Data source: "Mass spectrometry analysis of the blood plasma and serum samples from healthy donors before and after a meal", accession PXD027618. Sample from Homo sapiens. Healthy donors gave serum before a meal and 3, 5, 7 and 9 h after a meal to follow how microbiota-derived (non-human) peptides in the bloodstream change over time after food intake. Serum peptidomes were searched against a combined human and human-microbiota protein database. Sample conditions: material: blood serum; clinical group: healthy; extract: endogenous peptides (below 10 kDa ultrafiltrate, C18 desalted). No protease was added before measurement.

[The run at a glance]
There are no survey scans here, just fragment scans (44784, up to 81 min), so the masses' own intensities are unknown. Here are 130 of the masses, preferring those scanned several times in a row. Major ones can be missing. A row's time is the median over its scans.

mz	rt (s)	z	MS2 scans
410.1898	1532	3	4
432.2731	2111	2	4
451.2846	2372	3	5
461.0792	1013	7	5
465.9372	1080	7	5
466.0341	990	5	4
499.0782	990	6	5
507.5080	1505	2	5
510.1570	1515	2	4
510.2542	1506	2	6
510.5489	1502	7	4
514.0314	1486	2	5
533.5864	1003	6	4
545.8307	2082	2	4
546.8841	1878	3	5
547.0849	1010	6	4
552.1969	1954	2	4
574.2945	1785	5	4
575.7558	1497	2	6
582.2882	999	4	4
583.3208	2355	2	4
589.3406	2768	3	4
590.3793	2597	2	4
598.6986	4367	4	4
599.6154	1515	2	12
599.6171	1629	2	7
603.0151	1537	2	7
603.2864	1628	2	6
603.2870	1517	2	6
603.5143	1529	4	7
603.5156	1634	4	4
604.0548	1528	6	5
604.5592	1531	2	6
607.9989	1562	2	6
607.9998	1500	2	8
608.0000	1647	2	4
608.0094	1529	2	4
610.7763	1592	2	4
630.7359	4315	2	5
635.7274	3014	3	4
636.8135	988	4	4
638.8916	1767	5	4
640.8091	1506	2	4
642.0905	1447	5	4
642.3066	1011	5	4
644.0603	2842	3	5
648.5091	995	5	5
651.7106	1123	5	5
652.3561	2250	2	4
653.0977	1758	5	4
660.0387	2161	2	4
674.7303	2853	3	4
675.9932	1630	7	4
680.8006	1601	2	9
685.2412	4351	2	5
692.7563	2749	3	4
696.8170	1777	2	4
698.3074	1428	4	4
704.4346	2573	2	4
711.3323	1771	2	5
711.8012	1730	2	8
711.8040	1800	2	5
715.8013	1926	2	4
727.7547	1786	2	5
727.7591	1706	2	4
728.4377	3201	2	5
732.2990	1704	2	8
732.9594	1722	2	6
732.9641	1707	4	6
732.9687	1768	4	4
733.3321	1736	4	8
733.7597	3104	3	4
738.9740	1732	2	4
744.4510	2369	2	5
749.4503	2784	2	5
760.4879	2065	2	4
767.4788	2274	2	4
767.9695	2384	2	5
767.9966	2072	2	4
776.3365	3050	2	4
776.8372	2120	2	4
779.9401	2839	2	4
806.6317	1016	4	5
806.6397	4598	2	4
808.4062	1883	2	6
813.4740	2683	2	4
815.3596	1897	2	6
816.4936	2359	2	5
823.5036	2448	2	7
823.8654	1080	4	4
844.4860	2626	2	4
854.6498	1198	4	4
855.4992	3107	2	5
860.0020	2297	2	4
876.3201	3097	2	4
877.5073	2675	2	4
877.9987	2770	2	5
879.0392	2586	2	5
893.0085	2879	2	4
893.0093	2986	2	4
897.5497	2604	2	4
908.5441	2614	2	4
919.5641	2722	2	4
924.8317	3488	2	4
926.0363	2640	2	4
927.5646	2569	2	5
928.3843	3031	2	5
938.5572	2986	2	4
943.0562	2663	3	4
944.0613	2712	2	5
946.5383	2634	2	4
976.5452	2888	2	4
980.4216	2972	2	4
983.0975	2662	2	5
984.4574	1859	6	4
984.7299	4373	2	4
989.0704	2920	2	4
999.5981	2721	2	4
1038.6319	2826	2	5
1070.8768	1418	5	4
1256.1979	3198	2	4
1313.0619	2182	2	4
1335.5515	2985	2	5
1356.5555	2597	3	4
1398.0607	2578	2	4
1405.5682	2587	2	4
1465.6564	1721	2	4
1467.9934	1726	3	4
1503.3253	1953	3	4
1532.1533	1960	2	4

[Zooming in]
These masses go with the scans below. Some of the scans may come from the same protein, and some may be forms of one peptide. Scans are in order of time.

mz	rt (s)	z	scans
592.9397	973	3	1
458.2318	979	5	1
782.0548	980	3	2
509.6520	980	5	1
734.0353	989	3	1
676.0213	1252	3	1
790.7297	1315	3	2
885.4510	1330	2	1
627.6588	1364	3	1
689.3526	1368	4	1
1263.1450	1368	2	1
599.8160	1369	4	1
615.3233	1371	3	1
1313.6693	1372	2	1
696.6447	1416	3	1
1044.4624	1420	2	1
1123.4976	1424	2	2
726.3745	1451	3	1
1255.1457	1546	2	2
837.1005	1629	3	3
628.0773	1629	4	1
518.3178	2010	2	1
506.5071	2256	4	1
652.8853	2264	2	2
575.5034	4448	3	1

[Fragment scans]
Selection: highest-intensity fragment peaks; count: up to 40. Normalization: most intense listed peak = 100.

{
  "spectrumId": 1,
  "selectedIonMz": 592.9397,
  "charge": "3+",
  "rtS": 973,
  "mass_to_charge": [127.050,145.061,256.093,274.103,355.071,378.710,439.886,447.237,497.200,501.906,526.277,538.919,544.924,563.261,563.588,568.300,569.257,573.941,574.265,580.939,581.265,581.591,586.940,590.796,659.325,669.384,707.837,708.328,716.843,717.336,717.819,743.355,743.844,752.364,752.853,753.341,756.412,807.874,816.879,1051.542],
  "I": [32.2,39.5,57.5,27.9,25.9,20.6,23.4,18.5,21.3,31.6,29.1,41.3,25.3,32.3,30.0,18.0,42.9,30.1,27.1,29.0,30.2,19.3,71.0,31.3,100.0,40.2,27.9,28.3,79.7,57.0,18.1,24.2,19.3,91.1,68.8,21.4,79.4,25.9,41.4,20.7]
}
Best hit: GSEADHEGTHSTKRGHA
Match confidence: firm
Explained peaks:
659.325: y12 2+
752.364: y14 2+
716.843: y13 2+
756.412: y7
586.940: parent-H2O 3+
256.093: b3-H2O
816.879: y15 2+
669.384: y6
145.061: b2
127.050: b2-H2O
501.906: y14 3+
590.796: y11 2+
526.277: y10 2+
708.328: y13-NH3 2+
707.837: y13-H2O 2+
274.103: b3
807.874: y15-H2O 2+
544.924: y15 3+
743.355: y14-H2O 2+
1051.542: y10
378.710: y7 2+
743.844: y14-NH3 2+
447.237: y8 2+

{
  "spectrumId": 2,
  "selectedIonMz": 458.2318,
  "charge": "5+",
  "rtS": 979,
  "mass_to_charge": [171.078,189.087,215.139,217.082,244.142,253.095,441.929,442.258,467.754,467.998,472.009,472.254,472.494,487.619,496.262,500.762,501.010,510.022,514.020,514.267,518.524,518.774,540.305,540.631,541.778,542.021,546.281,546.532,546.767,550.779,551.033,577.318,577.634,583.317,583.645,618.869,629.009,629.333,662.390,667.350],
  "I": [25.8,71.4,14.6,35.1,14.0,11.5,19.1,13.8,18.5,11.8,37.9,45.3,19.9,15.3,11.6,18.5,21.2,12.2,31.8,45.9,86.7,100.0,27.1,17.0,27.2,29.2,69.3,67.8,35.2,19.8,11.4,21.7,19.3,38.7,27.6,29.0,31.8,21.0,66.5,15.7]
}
Best hit: SEADHEGTHSTKRGHAKSRPV
Match confidence: good
Explained peaks:
189.087: a2
662.390: y12 2+
583.317: y16 3+
217.082: b2
629.009: y17 3+
618.869: y11 2+
540.305: y15 3+
441.929: y12 3+
667.350: y18 3+
487.619: y13 3+
215.139: y2

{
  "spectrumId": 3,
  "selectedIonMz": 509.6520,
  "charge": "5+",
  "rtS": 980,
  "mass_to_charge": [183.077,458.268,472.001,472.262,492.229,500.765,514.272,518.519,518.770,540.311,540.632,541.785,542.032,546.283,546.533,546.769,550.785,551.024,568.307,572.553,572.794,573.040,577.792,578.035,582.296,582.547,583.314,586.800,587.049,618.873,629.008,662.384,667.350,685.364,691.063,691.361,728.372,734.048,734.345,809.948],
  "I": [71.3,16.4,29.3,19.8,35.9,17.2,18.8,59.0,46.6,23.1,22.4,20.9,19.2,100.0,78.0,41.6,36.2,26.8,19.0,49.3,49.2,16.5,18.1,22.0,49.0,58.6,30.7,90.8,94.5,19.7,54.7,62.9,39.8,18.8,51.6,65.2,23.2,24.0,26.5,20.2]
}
Compared with scan 2, this peptide measures about 257.10 Da heavier. The peaks in common include that scan's y11 2+, y12 2+, y15 3+, y16 3+, y17 3+ and y18 3+.
Best hit: EAGSEADHEGTHSTKRGHAKSRPV
Match confidence: good
Explained peaks:
183.077: b2-H2O
662.384: y12 2+
629.008: y17 3+
667.350: y18 3+
583.314: y16 3+
734.048: y20 3+
540.311: y15 3+
809.948: y15 2+
618.873: y11 2+
458.268: y4

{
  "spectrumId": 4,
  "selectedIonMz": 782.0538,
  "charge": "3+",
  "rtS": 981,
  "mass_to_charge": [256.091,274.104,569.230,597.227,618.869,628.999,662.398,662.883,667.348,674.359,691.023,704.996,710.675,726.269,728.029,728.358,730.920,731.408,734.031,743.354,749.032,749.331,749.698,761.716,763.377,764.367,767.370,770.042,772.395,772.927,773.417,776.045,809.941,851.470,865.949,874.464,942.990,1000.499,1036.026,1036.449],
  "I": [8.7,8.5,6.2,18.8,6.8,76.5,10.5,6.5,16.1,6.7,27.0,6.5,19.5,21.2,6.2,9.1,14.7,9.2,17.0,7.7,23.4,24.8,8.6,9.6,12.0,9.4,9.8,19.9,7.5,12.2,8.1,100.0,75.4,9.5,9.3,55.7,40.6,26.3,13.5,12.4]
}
Compared with scan 3, this peptide measures about 200.08 Da lighter. Shared peaks include that scan's y11 2+, y15 2+ and y20 3+.
Best hit: GSEADHEGTHSTKRGHAKSRPV
Match confidence: good
Explained peaks:
776.045: parent-H2O 3+
809.941: y15 2+
874.464: y16 2+
942.990: y17 2+
691.023: y19 3+
1000.499: y18 2+
726.269: b7
597.227: b6
734.031: y20 3+
730.920: y13 2+
1036.026: y19 2+
772.927: y14-NH3 2+
851.470: y8
865.949: y16-NH3 2+
256.091: b3-H2O
274.104: b3
618.869: y11 2+
569.230: a6

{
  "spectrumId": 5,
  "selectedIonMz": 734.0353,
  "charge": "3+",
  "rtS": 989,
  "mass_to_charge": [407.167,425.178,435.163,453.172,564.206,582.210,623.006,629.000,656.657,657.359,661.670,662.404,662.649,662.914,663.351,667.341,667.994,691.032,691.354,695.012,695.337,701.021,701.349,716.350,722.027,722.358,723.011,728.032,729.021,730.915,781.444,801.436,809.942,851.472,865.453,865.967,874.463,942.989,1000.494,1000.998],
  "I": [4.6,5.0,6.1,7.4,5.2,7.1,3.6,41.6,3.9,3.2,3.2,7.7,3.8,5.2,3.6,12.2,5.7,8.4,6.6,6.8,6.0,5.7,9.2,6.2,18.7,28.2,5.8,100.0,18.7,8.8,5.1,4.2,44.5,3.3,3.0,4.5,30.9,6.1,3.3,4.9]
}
Relative to scan 4, the neutral mass is about 144.06 Da lighter. Recurring here: scan 4's y8, y13 2+, y15 2+, y16 2+, y17 2+ and y18 2+. Shifted by that mass: that scan's b6 to 453.172 (b4 here), b7 to 582.210 (b5 here).
Best hit: EADHEGTHSTKRGHAKSRPV
Match confidence: good
Explained peaks:
728.032: parent-H2O 3+
809.942: y15 2+
629.000: y17 3+
874.463: y16 2+
667.341: y18 3+
730.915: y13 2+
453.172: b4
582.210: b5
942.989: y17 2+
435.163: b4-H2O
564.206: b5-H2O
781.444: y14 2+
425.178: a4
1000.998: y18 2+ iso1
865.967: y16-NH3 2+
801.436: y15-NH3 2+
1000.494: y18 2+
851.472: y8
865.453: y16-H2O 2+

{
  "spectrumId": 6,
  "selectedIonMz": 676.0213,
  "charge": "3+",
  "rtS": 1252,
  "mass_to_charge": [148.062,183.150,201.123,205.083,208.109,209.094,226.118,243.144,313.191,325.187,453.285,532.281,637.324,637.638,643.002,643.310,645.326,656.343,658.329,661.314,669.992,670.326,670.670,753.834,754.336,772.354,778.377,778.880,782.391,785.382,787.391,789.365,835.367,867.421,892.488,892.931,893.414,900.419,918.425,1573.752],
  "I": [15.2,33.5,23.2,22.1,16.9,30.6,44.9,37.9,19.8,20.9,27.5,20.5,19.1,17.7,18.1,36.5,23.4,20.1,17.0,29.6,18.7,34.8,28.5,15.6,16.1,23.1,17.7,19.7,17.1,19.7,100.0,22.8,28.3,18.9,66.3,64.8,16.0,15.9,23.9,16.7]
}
Best hit: KNPLPSKETIEQEKQAGE
Match confidence: good
Explained peaks:
787.391: y14 2+
226.118: b2-NH3
243.144: b2
643.310: y6-H2O
661.314: y6
453.285: b4
918.425: y8
772.354: y7-NH3
789.365: y7
205.083: y2
325.187: int NPL
532.281: y5
313.191: int PSK
778.880: y14-NH3 2+
778.377: y14-H2O 2+
1573.752: y14
900.419: y8-H2O
148.062: y1

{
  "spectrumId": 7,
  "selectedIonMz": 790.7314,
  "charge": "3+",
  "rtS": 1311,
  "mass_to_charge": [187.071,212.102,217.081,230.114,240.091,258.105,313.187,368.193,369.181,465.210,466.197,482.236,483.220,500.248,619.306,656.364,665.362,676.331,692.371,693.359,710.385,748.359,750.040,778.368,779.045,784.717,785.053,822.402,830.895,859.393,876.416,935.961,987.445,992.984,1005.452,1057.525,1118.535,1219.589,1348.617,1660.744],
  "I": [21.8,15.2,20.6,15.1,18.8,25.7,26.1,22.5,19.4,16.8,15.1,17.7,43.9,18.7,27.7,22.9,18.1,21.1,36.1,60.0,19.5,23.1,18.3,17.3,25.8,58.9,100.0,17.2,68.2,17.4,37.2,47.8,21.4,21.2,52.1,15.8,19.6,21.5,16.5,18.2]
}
Best hit: QEKNPLPSKETIEQEKQAGES
Match confidence: firm
Explained peaks:
785.053: parent-NH3 3+
830.895: y15 2+
693.359: b6-NH3
784.717: parent-H2O 3+
1005.452: y9
935.961: y17 2+
483.220: b4-NH3
876.416: y8
692.371: b6-H2O
619.306: y6
313.187: int PSK
258.105: b2
748.359: y7
656.364: int PSKETI
368.193: b3-H2O
187.071: int GE
1219.589: y11
987.445: y9-H2O
992.984: y18 2+
217.081: y2-H2O
1118.535: y10
710.385: b6
369.181: b3-NH3
500.248: b4
482.236: b4-H2O
859.393: y8-NH3
822.402: y15-NH3 2+
1348.617: y12
212.102: int NP
230.114: a2

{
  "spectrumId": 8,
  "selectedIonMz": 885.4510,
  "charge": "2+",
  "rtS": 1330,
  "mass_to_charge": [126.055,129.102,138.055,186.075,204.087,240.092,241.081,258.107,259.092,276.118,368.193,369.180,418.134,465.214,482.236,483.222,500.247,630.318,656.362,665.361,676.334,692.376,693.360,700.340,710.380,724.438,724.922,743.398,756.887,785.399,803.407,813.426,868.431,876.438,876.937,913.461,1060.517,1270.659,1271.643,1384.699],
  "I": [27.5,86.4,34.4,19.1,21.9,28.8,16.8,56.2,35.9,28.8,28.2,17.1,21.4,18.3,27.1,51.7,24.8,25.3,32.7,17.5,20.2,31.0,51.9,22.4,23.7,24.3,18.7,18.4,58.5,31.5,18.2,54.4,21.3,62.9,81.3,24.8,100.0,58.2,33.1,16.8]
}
Relative to scan 7, the neutral mass is about 600.28 Da lighter. Shared peaks include scan 7's b2, b4 and b6.
Best hit: QEKNPLPSKETIEQE
Match confidence: firm
Explained peaks:
1060.517: y9
876.937: parent-NH3 2+
876.438: y7
756.887: y13 2+
1270.659: y11
258.107: b2
693.360: b6-NH3
483.222: b4-NH3
259.092: y2-NH3
656.362: int PSKETI
692.376: b6-H2O
276.118: y2
368.193: b3-H2O
482.236: y8 2+
500.247: b4
710.380: b6
803.407: b14-NH3 2+
369.180: b3-NH3
241.081: b2-NH3
1384.699: y12

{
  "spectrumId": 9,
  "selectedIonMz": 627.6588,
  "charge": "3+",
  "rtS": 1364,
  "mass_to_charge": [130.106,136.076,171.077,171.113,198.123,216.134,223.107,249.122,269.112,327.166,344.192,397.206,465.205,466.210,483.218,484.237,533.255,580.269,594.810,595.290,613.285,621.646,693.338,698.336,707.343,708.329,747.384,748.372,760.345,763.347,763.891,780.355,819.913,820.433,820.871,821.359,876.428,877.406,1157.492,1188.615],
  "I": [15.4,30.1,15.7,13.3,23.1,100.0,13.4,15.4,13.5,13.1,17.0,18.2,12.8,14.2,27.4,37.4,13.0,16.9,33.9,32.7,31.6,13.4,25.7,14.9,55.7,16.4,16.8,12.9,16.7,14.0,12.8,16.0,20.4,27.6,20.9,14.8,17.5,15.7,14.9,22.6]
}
Best hit: [-17.0265]-QEKNPLPSKETIEQEK
Match confidence: good
Explained peaks:
594.810: y10 2+
483.218: b4
1188.615: y10
876.428: y7
580.269: b5
747.384: y6
621.646: parent-H2O 3+
533.255: y4
465.205: b4-H2O

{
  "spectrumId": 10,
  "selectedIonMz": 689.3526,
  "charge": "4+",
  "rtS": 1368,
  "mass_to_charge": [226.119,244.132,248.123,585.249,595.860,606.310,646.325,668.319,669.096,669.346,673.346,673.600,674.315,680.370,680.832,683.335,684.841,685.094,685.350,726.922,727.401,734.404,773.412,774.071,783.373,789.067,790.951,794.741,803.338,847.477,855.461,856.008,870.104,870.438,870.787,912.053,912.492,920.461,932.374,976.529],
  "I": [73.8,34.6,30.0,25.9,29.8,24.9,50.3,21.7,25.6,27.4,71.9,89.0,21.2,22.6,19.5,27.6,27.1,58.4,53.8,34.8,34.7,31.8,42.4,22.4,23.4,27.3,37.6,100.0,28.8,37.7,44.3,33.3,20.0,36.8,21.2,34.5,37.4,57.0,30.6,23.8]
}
Best hit: [+42.0106]-SDKPDM[+15.9949]AEIEKFDKSKLKKTETQ
Match confidence: good
Explained peaks:
794.741: y20 3+
673.600: parent-CH4SO 4+ iso1
673.346: parent-CH4SO 4+
685.094: parent-NH3 4+
685.350: parent-NH3 4+ iso1
855.461: y14 2+
847.477: y7
790.951: y13 2+
870.438: b22 3+ iso1
734.404: y6
932.374: b8
248.123: y2
595.860: y10 2+
803.338: b7
684.841: parent-H2O 4+
585.249: b5
606.310: y5
976.529: y16 2+
870.104: b22 3+

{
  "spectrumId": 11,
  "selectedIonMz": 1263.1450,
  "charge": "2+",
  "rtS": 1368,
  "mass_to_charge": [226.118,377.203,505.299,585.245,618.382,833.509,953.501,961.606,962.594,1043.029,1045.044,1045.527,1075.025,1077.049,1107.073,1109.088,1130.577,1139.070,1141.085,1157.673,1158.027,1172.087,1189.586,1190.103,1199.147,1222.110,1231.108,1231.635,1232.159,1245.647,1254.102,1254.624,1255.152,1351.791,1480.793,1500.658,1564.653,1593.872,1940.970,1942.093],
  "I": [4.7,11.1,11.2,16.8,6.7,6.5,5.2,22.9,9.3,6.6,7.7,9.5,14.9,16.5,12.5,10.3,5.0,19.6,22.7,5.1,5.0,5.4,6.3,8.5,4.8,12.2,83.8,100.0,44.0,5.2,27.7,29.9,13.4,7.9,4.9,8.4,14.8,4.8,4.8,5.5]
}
Against scan 10, the neutral mass is about 229.11 Da lighter. Shared peaks include scan 10's b5. Moved by the same mass: that scan's y5 to 377.203 (y3 here), y6 to 505.299 (y4 here), y7 to 618.382 (y5 here).
Best hit: [+42.0106]-SDKPDM[+15.9949]AEIEKFDKSKLKKTE
Match confidence: good
Explained peaks:
1254.624: parent-NH3 2+
961.606: y8
585.245: b5
1077.049: y18 2+
1075.025: b18 2+
1564.653: b13
505.299: y4
377.203: y3
1190.103: y20-NH3 2+
1351.791: y11
618.382: y5
833.509: y7
1130.577: b19-NH3 2+

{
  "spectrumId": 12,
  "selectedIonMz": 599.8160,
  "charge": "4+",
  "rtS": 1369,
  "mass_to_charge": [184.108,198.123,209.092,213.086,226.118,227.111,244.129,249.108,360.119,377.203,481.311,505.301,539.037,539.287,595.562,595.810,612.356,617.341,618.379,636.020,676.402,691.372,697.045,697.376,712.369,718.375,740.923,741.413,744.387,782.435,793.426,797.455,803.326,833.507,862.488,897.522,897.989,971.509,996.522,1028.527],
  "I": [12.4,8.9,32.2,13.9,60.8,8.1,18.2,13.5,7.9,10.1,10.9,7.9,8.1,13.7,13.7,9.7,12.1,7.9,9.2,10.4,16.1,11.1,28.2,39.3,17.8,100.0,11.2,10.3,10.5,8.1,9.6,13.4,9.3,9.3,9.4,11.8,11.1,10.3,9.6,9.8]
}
Compared with scan 11, the neutral mass is about 129.04 Da lighter. Recurring here: that scan's y3, y4, y5 and y7.
Best hit: DKPDM[+15.9949]AEIEKFDKSKLKKTE
Match confidence: firm
Explained peaks:
718.375: y18 3+
226.118: b2-H2O
244.129: b2
676.402: y11 2+
213.086: int PD
595.562: parent-NH3 4+
539.287: y18 4+ iso1
249.108: y2
797.455: y13 2+
612.356: y10 2+
740.923: y12 2+
481.311: y8 2+
377.203: y3
1028.527: y17 2+
595.810: parent-NH3 4+ iso1
803.326: b7
833.507: y7
618.379: y5
539.037: y18 4+
505.301: y4

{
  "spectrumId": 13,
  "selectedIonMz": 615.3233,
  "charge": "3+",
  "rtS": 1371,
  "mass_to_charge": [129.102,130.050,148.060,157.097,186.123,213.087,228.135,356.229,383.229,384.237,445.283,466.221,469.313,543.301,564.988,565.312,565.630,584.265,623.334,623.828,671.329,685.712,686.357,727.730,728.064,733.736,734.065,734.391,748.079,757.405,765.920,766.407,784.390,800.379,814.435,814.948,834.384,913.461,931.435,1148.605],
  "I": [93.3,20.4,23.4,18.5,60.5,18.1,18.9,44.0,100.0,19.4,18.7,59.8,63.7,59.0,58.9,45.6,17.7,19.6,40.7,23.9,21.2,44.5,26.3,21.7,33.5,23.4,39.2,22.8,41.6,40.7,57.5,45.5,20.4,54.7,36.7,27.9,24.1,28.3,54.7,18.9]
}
Best hit: [+42.0106]-SSPPEGKLETKAGHPPAV
Match confidence: tentative
Explained peaks:
383.229: y4
543.301: y16 3+
765.920: y15 2+
757.405: y15-NH3 2+
814.435: y16 2+
130.050: b1

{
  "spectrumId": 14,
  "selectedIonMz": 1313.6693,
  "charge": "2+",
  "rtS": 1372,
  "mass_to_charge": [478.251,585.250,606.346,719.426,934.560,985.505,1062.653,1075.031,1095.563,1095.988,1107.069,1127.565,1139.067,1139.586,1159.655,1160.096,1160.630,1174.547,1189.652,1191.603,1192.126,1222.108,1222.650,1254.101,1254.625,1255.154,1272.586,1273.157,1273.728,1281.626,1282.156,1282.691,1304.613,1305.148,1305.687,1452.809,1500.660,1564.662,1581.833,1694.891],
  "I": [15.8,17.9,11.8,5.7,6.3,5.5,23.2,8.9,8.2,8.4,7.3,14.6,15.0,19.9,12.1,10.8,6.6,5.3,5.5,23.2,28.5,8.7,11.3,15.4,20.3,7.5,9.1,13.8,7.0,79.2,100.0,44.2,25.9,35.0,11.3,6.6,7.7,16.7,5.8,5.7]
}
Against scan 11, the neutral mass is about 101.05 Da heavier. The peaks in common include that scan's b5, b13 and b18 2+. Moved by the same mass: scan 11's y3 to 478.251 (y4 here), y4 to 606.346 (y5 here), y5 to 719.426 (y6 here), y7 to 934.560 (y8 here), y8 to 1062.653 (y9 here).
Best hit: [+42.0106]-SDKPDM[+15.9949]AEIEKFDKSKLKKTET
Match confidence: good
Explained peaks:
1305.148: parent-NH3 2+
1062.653: y9
585.250: b5
1564.662: b13
478.251: y4
1127.565: y19 2+
1159.655: y10-H2O
606.346: y5
1075.031: b18 2+
1160.630: y10-NH3
934.560: y8
719.426: y6

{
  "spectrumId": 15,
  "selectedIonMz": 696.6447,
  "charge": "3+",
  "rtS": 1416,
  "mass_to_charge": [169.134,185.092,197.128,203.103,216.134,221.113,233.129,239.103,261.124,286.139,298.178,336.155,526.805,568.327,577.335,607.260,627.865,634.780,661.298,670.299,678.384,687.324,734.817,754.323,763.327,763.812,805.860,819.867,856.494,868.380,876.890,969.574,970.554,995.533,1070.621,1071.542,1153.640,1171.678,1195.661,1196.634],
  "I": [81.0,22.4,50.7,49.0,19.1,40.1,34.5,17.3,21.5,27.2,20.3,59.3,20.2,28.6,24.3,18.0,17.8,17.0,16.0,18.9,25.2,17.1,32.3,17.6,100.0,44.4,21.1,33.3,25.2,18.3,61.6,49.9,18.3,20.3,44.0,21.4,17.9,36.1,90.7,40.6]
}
Best hit: SGGPGNHPHGPDASAEGLNPYG
Match confidence: good
Explained peaks:
763.327: b17 2+
876.890: b19 2+
336.155: y3
819.867: b18 2+
734.817: b16 2+
670.299: b15 2+
868.380: b19-NH3 2+
607.260: b7
754.323: b17-H2O 2+
239.103: y2
634.780: b14 2+

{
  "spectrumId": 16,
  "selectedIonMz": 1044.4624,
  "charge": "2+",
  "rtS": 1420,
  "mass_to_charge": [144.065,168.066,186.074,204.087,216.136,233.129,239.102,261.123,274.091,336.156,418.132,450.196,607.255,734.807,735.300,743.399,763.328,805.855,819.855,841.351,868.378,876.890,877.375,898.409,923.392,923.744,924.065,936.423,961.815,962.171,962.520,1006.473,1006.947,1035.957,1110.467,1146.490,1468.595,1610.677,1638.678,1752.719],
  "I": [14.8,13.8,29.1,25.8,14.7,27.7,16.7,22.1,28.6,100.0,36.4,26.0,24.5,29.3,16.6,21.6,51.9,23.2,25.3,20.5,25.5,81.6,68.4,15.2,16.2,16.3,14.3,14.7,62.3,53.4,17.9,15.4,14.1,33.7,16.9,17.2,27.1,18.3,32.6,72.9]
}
The same neutral mass as scan 15, in a different charge state and at about the same time. The peaks in common include that scan's b7, b16 2+, b17 2+, b18 2+, b19 2+, y2 and y3.
Best hit: SGGPGNHPHGPDASAEGLNPYG
Match confidence: good
Explained peaks:
336.156: y3
876.890: b19 2+
763.328: b17 2+
1035.957: parent-NH3 2+
734.807: b16 2+
233.129: int PY-CO
1468.595: b16
450.196: y4
868.378: b19-NH3 2+
819.855: b18 2+
607.255: b7
261.123: int PY
1110.467: b12
239.102: y2
898.409: b10
1006.947: b21 2+

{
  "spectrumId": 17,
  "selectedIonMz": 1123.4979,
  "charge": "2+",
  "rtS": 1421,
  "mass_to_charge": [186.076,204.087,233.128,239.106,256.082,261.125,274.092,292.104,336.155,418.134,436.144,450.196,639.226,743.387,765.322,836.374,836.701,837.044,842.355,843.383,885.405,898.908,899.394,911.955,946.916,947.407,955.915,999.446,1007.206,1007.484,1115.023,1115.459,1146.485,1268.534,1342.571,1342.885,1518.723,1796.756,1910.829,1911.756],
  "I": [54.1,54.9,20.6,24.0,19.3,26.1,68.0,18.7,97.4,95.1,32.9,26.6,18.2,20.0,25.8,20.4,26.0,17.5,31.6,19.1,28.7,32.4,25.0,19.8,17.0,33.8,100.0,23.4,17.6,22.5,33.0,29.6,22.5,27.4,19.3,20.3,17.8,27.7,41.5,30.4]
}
Against scan 15, this peptide measures about 158.07 Da heavier. The peaks in common include scan 15's y2 and y3. Shifted by that mass, divided by the ion's charge: that scan's b7 to 765.322 (b9 here), b17 2+ to 842.355 (b19 2+ here), b18 2+ to 898.908 (b20 2+ here), b19 2+ to 955.915 (b21 2+ here).
Best hit: TGSGGPGNHPHGPDASAEGLNPYG
Match confidence: good
Explained peaks:
955.915: b21 2+
336.155: y3
1910.829: b21
947.407: b21-NH3 2+
898.908: b20 2+
842.355: b19 2+
1268.534: b14
450.196: y4
765.322: b9
239.106: y2
999.446: b11
946.916: b21-H2O 2+

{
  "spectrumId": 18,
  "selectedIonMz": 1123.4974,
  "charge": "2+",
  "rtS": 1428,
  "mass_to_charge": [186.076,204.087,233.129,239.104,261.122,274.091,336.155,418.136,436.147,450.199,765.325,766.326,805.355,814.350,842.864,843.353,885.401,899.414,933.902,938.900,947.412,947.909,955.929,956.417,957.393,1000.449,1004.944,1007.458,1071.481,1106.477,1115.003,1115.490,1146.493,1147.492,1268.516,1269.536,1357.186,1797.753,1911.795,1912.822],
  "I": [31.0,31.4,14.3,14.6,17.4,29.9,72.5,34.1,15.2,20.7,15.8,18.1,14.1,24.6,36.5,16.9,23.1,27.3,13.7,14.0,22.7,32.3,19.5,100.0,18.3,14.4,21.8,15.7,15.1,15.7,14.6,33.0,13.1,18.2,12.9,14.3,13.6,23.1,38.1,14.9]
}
The same precursor as scan 17 and at about the same time. Shared peaks include that scan's b9, b14, b21 2+, y2, y3 and y4.
Best hit: TGSGGPGNHPHGPDASAEGLNPYG
Match confidence: tentative
Explained peaks:
336.155: y3
947.909: b21-NH3 2+ iso1
947.412: b21-NH3 2+
450.199: y4
955.929: b21 2+
765.325: b9
239.104: y2
1115.003: parent-NH3 2+
1268.516: b14

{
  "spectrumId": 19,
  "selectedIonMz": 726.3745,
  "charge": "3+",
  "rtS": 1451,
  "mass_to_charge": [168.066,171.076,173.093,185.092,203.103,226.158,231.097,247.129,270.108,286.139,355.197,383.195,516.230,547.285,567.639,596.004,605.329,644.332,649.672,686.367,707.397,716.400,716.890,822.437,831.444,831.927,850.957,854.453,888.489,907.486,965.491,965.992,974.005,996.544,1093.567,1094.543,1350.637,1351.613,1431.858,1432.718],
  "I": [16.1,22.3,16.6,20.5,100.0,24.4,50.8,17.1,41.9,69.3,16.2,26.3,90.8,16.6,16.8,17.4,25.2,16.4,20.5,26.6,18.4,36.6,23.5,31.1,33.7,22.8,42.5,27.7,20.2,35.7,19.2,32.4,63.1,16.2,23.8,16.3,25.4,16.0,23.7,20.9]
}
Best hit: TEPQRPVKEEEPKIPGDLD
Match confidence: tentative
Explained peaks:
203.103: a2
516.230: y5
286.139: int GDL
974.005: y17 2+
231.097: b2
270.108: int PGD
831.444: b14 2+
965.992: b17 2+
822.437: b14-H2O 2+
854.453: y8
649.672: y17 3+
965.491: y9-H2O
247.129: y2
1094.543: y10-H2O
355.197: int EPK

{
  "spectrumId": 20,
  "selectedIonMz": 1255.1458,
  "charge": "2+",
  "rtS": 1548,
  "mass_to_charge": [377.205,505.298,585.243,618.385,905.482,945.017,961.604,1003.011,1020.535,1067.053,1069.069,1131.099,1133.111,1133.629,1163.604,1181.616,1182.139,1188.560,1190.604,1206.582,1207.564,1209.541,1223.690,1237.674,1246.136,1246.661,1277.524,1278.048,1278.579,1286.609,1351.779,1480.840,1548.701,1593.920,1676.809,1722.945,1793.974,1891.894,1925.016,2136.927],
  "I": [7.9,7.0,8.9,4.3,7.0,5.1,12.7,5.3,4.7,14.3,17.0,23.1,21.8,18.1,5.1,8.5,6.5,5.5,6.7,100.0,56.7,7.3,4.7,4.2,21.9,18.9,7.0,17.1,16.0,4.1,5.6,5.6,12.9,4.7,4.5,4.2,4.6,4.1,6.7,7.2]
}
Relative to scan 11, the neutral mass is about 16.00 Da lighter. Shared peaks include scan 11's b5, y3, y4, y5, y8 and y11. Shifted by that mass, divided by the ion's charge: that scan's y18 2+ to 1069.069.
Best hit: [+42.0106]-SDKPDMAEIEKFDKSKLKKTE
Match confidence: firm
Explained peaks:
1131.099: b19 2+
1246.136: parent-H2O 2+
1133.111: y19 2+
1069.069: y18 2+
1067.053: b18 2+
1548.701: b13
961.604: y8
585.243: b5
1181.616: b20 2+
377.205: y3
505.298: y4
1925.016: y16
1190.604: y20 2+
1351.779: y11
1480.840: y12
1003.011: b17 2+
1593.920: y13
1223.690: y10
1020.535: y17 2+
1793.974: y15
1676.809: b14
618.385: y5
1722.945: y14
1891.894: b16
1286.609: b11

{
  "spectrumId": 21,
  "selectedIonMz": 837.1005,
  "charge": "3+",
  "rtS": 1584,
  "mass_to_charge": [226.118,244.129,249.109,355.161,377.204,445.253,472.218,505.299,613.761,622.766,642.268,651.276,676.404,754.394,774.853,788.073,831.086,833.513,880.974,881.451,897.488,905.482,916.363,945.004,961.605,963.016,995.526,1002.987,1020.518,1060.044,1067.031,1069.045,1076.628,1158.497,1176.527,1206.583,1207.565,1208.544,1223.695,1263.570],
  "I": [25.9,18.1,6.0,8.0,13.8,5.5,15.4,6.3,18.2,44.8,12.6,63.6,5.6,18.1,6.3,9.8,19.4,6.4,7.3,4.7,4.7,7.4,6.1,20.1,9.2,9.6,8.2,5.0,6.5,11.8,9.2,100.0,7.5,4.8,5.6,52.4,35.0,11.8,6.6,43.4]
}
The same neutral mass as scan 20, in a different charge state. The peaks in common include that scan's b18 2+, y3, y4, y8, y10 and y17 2+.
Best hit: [+42.0106]-SDKPDMAEIEKFDKSKLKKTE
Match confidence: firm
Explained peaks:
1069.045: y18 2+
831.086: parent-H2O 3+
472.218: int KPDM
377.204: y3
1060.044: y18-H2O 2+
963.016: y16 2+
961.605: y8
1067.031: b18 2+
355.161: b3-H2O
1076.628: y9
1223.695: y10
1020.518: y17 2+
833.513: y7
505.299: y4
774.853: b13 2+
916.363: b8
249.109: y2
676.404: y11 2+
1002.987: b17 2+
1158.497: b10
897.488: y15 2+

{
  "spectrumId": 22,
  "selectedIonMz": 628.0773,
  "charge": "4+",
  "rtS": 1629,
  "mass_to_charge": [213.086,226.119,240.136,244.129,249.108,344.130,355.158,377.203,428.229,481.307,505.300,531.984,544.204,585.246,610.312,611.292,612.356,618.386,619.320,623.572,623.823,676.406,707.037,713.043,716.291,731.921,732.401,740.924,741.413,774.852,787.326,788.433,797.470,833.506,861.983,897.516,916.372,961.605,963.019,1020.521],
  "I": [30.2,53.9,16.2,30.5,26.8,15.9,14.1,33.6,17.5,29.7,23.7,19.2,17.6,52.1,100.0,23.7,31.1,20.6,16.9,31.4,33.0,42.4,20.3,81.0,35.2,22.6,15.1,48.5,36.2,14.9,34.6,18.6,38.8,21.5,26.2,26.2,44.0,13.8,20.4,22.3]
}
Same neutral mass as scan 21, at another charge. The peaks in common include that scan's y2, y3, y4, y7, y8, y11 2+, y16 2+ and y17 2+.
Best hit: [+42.0106]-SDKPDMAEIEKFDKSKLKKTE
Match confidence: firm
Explained peaks:
713.043: y18 3+
585.246: b5
740.924: y12 2+
916.372: b8
676.406: y11 2+
797.470: y13 2+
716.291: b6
787.326: b7
377.203: y3
623.823: parent-NH3 4+
623.572: parent-H2O 4+
612.356: y10 2+
244.129: int DK
213.086: int PD
481.307: y8 2+
249.108: y2
861.983: y14 2+
897.516: y15 2+
505.300: y4
731.921: y12-H2O 2+
1020.521: y17 2+
833.506: y7
618.386: y5
963.019: y16 2+
531.984: y13 3+
544.204: int PDMAE
344.130: int PDM
732.401: y12-NH3 2+
774.852: b13 2+
355.158: b3-H2O
961.605: y8

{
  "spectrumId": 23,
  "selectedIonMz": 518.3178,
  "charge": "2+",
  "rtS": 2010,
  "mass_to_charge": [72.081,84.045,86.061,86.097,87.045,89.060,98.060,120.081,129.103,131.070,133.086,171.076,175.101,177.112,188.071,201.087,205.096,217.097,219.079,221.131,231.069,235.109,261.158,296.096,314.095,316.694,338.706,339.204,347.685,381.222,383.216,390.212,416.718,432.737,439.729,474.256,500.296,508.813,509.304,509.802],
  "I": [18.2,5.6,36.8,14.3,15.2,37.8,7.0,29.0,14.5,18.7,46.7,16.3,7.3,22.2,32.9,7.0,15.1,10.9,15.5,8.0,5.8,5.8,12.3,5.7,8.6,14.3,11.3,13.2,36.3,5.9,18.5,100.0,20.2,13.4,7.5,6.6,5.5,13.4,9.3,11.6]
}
Best hit: unidentified

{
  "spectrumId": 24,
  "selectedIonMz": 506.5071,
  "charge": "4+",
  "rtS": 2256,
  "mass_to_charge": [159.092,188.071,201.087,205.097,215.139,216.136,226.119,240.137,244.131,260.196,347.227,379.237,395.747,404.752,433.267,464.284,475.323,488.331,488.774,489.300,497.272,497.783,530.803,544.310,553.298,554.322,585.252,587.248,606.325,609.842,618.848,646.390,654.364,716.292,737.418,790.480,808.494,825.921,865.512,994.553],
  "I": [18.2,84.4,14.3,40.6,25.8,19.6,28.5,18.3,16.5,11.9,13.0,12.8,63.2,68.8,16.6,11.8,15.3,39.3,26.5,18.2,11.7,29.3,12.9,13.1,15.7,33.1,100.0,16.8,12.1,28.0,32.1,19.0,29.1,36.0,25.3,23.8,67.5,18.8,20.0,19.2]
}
Relative to scan 20, this peptide measures about 486.28 Da lighter. The peaks in common include that scan's b5. Shifted by that mass, divided by the ion's charge: scan 20's y8 to 475.323 (y4 here), y10 to 737.418 (y6 here), y11 to 865.512 (y7 here), y12 to 994.553 (y8 here), y18 2+ to 825.921 (y14 2+ here).
Best hit: [+42.0106]-SDKPDMAEIEKFDKSKL
Match confidence: firm
Explained peaks:
585.252: b5
716.292: b6
554.322: y9 2+
618.848: y10 2+
497.783: y8 2+
654.364: y11 2+
609.842: y10-H2O 2+
488.774: y8-H2O 2+
737.418: y6
865.512: y7
216.136: int KS
994.553: y8
825.921: y14 2+
244.131: int DK
475.323: y4
201.087: int AE
347.227: y3
260.196: y2

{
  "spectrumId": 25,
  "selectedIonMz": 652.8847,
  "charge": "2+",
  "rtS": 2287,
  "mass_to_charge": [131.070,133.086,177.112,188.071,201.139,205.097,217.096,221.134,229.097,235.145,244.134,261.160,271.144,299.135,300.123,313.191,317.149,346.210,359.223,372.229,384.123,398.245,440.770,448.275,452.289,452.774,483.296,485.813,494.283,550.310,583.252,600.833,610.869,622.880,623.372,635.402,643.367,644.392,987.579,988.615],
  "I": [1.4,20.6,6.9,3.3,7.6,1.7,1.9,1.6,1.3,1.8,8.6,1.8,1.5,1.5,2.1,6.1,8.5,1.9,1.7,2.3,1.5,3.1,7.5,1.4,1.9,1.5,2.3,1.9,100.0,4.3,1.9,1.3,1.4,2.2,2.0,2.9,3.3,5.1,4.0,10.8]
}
Best hit: unassigned

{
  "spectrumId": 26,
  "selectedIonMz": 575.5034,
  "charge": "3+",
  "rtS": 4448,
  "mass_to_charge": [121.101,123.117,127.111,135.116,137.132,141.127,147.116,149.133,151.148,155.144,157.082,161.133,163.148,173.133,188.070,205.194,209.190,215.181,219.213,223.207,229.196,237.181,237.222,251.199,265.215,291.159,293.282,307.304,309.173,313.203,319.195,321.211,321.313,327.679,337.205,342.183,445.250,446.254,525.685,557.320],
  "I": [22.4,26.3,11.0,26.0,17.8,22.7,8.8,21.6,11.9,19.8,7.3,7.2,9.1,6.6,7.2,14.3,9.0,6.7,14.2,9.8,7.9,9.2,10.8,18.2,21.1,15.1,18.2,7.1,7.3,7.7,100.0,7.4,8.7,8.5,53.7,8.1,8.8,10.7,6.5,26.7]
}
Best hit: no reliable match

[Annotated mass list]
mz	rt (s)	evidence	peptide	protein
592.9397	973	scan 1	GSEADHEGTHSTKRGHA	FGA
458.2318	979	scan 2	SEADHEGTHSTKRGHAKSRPV	FGA
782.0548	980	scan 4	GSEADHEGTHSTKRGHAKSRPV	FGA
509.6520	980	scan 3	EAGSEADHEGTHSTKRGHAKSRPV	FGA
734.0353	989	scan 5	EADHEGTHSTKRGHAKSRPV	FGA
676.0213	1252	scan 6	KNPLPSKETIEQEKQAGE	TMSB4X
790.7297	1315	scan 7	QEKNPLPSKETIEQEKQAGES	TMSB4X
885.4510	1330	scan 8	QEKNPLPSKETIEQE	TMSB4X
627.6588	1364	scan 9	[-17.0265]-QEKNPLPSKETIEQEK	TMSB4X
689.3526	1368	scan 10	[+42.0106]-SDKPDM[+15.9949]AEIEKFDKSKLKKTETQ	TMSB4X
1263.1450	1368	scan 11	[+42.0106]-SDKPDM[+15.9949]AEIEKFDKSKLKKTE	TMSB4X
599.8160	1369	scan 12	DKPDM[+15.9949]AEIEKFDKSKLKKTE	TMSB4X
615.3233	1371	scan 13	[+42.0106]-SSPPEGKLETKAGHPPAV (uncertain)	DAP, if the peptide is right
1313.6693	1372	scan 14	[+42.0106]-SDKPDM[+15.9949]AEIEKFDKSKLKKTET	TMSB4X
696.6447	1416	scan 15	SGGPGNHPHGPDASAEGLNPYG	FERMT3
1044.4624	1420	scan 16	SGGPGNHPHGPDASAEGLNPYG	FERMT3
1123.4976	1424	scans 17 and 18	TGSGGPGNHPHGPDASAEGLNPYG	FERMT3
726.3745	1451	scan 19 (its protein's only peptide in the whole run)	TEPQRPVKEEEPKIPGDLD (uncertain)	MPIG6B, if the peptide is right (rests on one peptide)
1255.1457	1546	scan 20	[+42.0106]-SDKPDMAEIEKFDKSKLKKTE	TMSB4X
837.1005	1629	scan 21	[+42.0106]-SDKPDMAEIEKFDKSKLKKTE	TMSB4X
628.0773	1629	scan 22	[+42.0106]-SDKPDMAEIEKFDKSKLKKTE	TMSB4X
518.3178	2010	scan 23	not assigned	-
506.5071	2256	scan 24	[+42.0106]-SDKPDMAEIEKFDKSKL	TMSB4X
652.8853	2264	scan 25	not assigned	-
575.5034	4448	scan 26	not assigned	-

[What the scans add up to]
- Scans 1, 2, 3, 4 and 5: 5 peptides of Fibrinogen alpha chain (FGA, P02671). These scans cover residues 606-629 of its 866 residues.
- Scans 6, 7, 8, 9, 10, 11, 12, 14, 20, 21, 22 and 24: 9 peptides of Thymosin beta-4 (TMSB4X, P62328). These scans cover residues 2-44 of its 44 residues.
- Scans 15, 16 and 17: 2 peptides of Fermitin family homolog 3 (FERMT3, Q86UX7). These scans cover residues 482-505 of its 667 residues. Scan 18 may belong here too.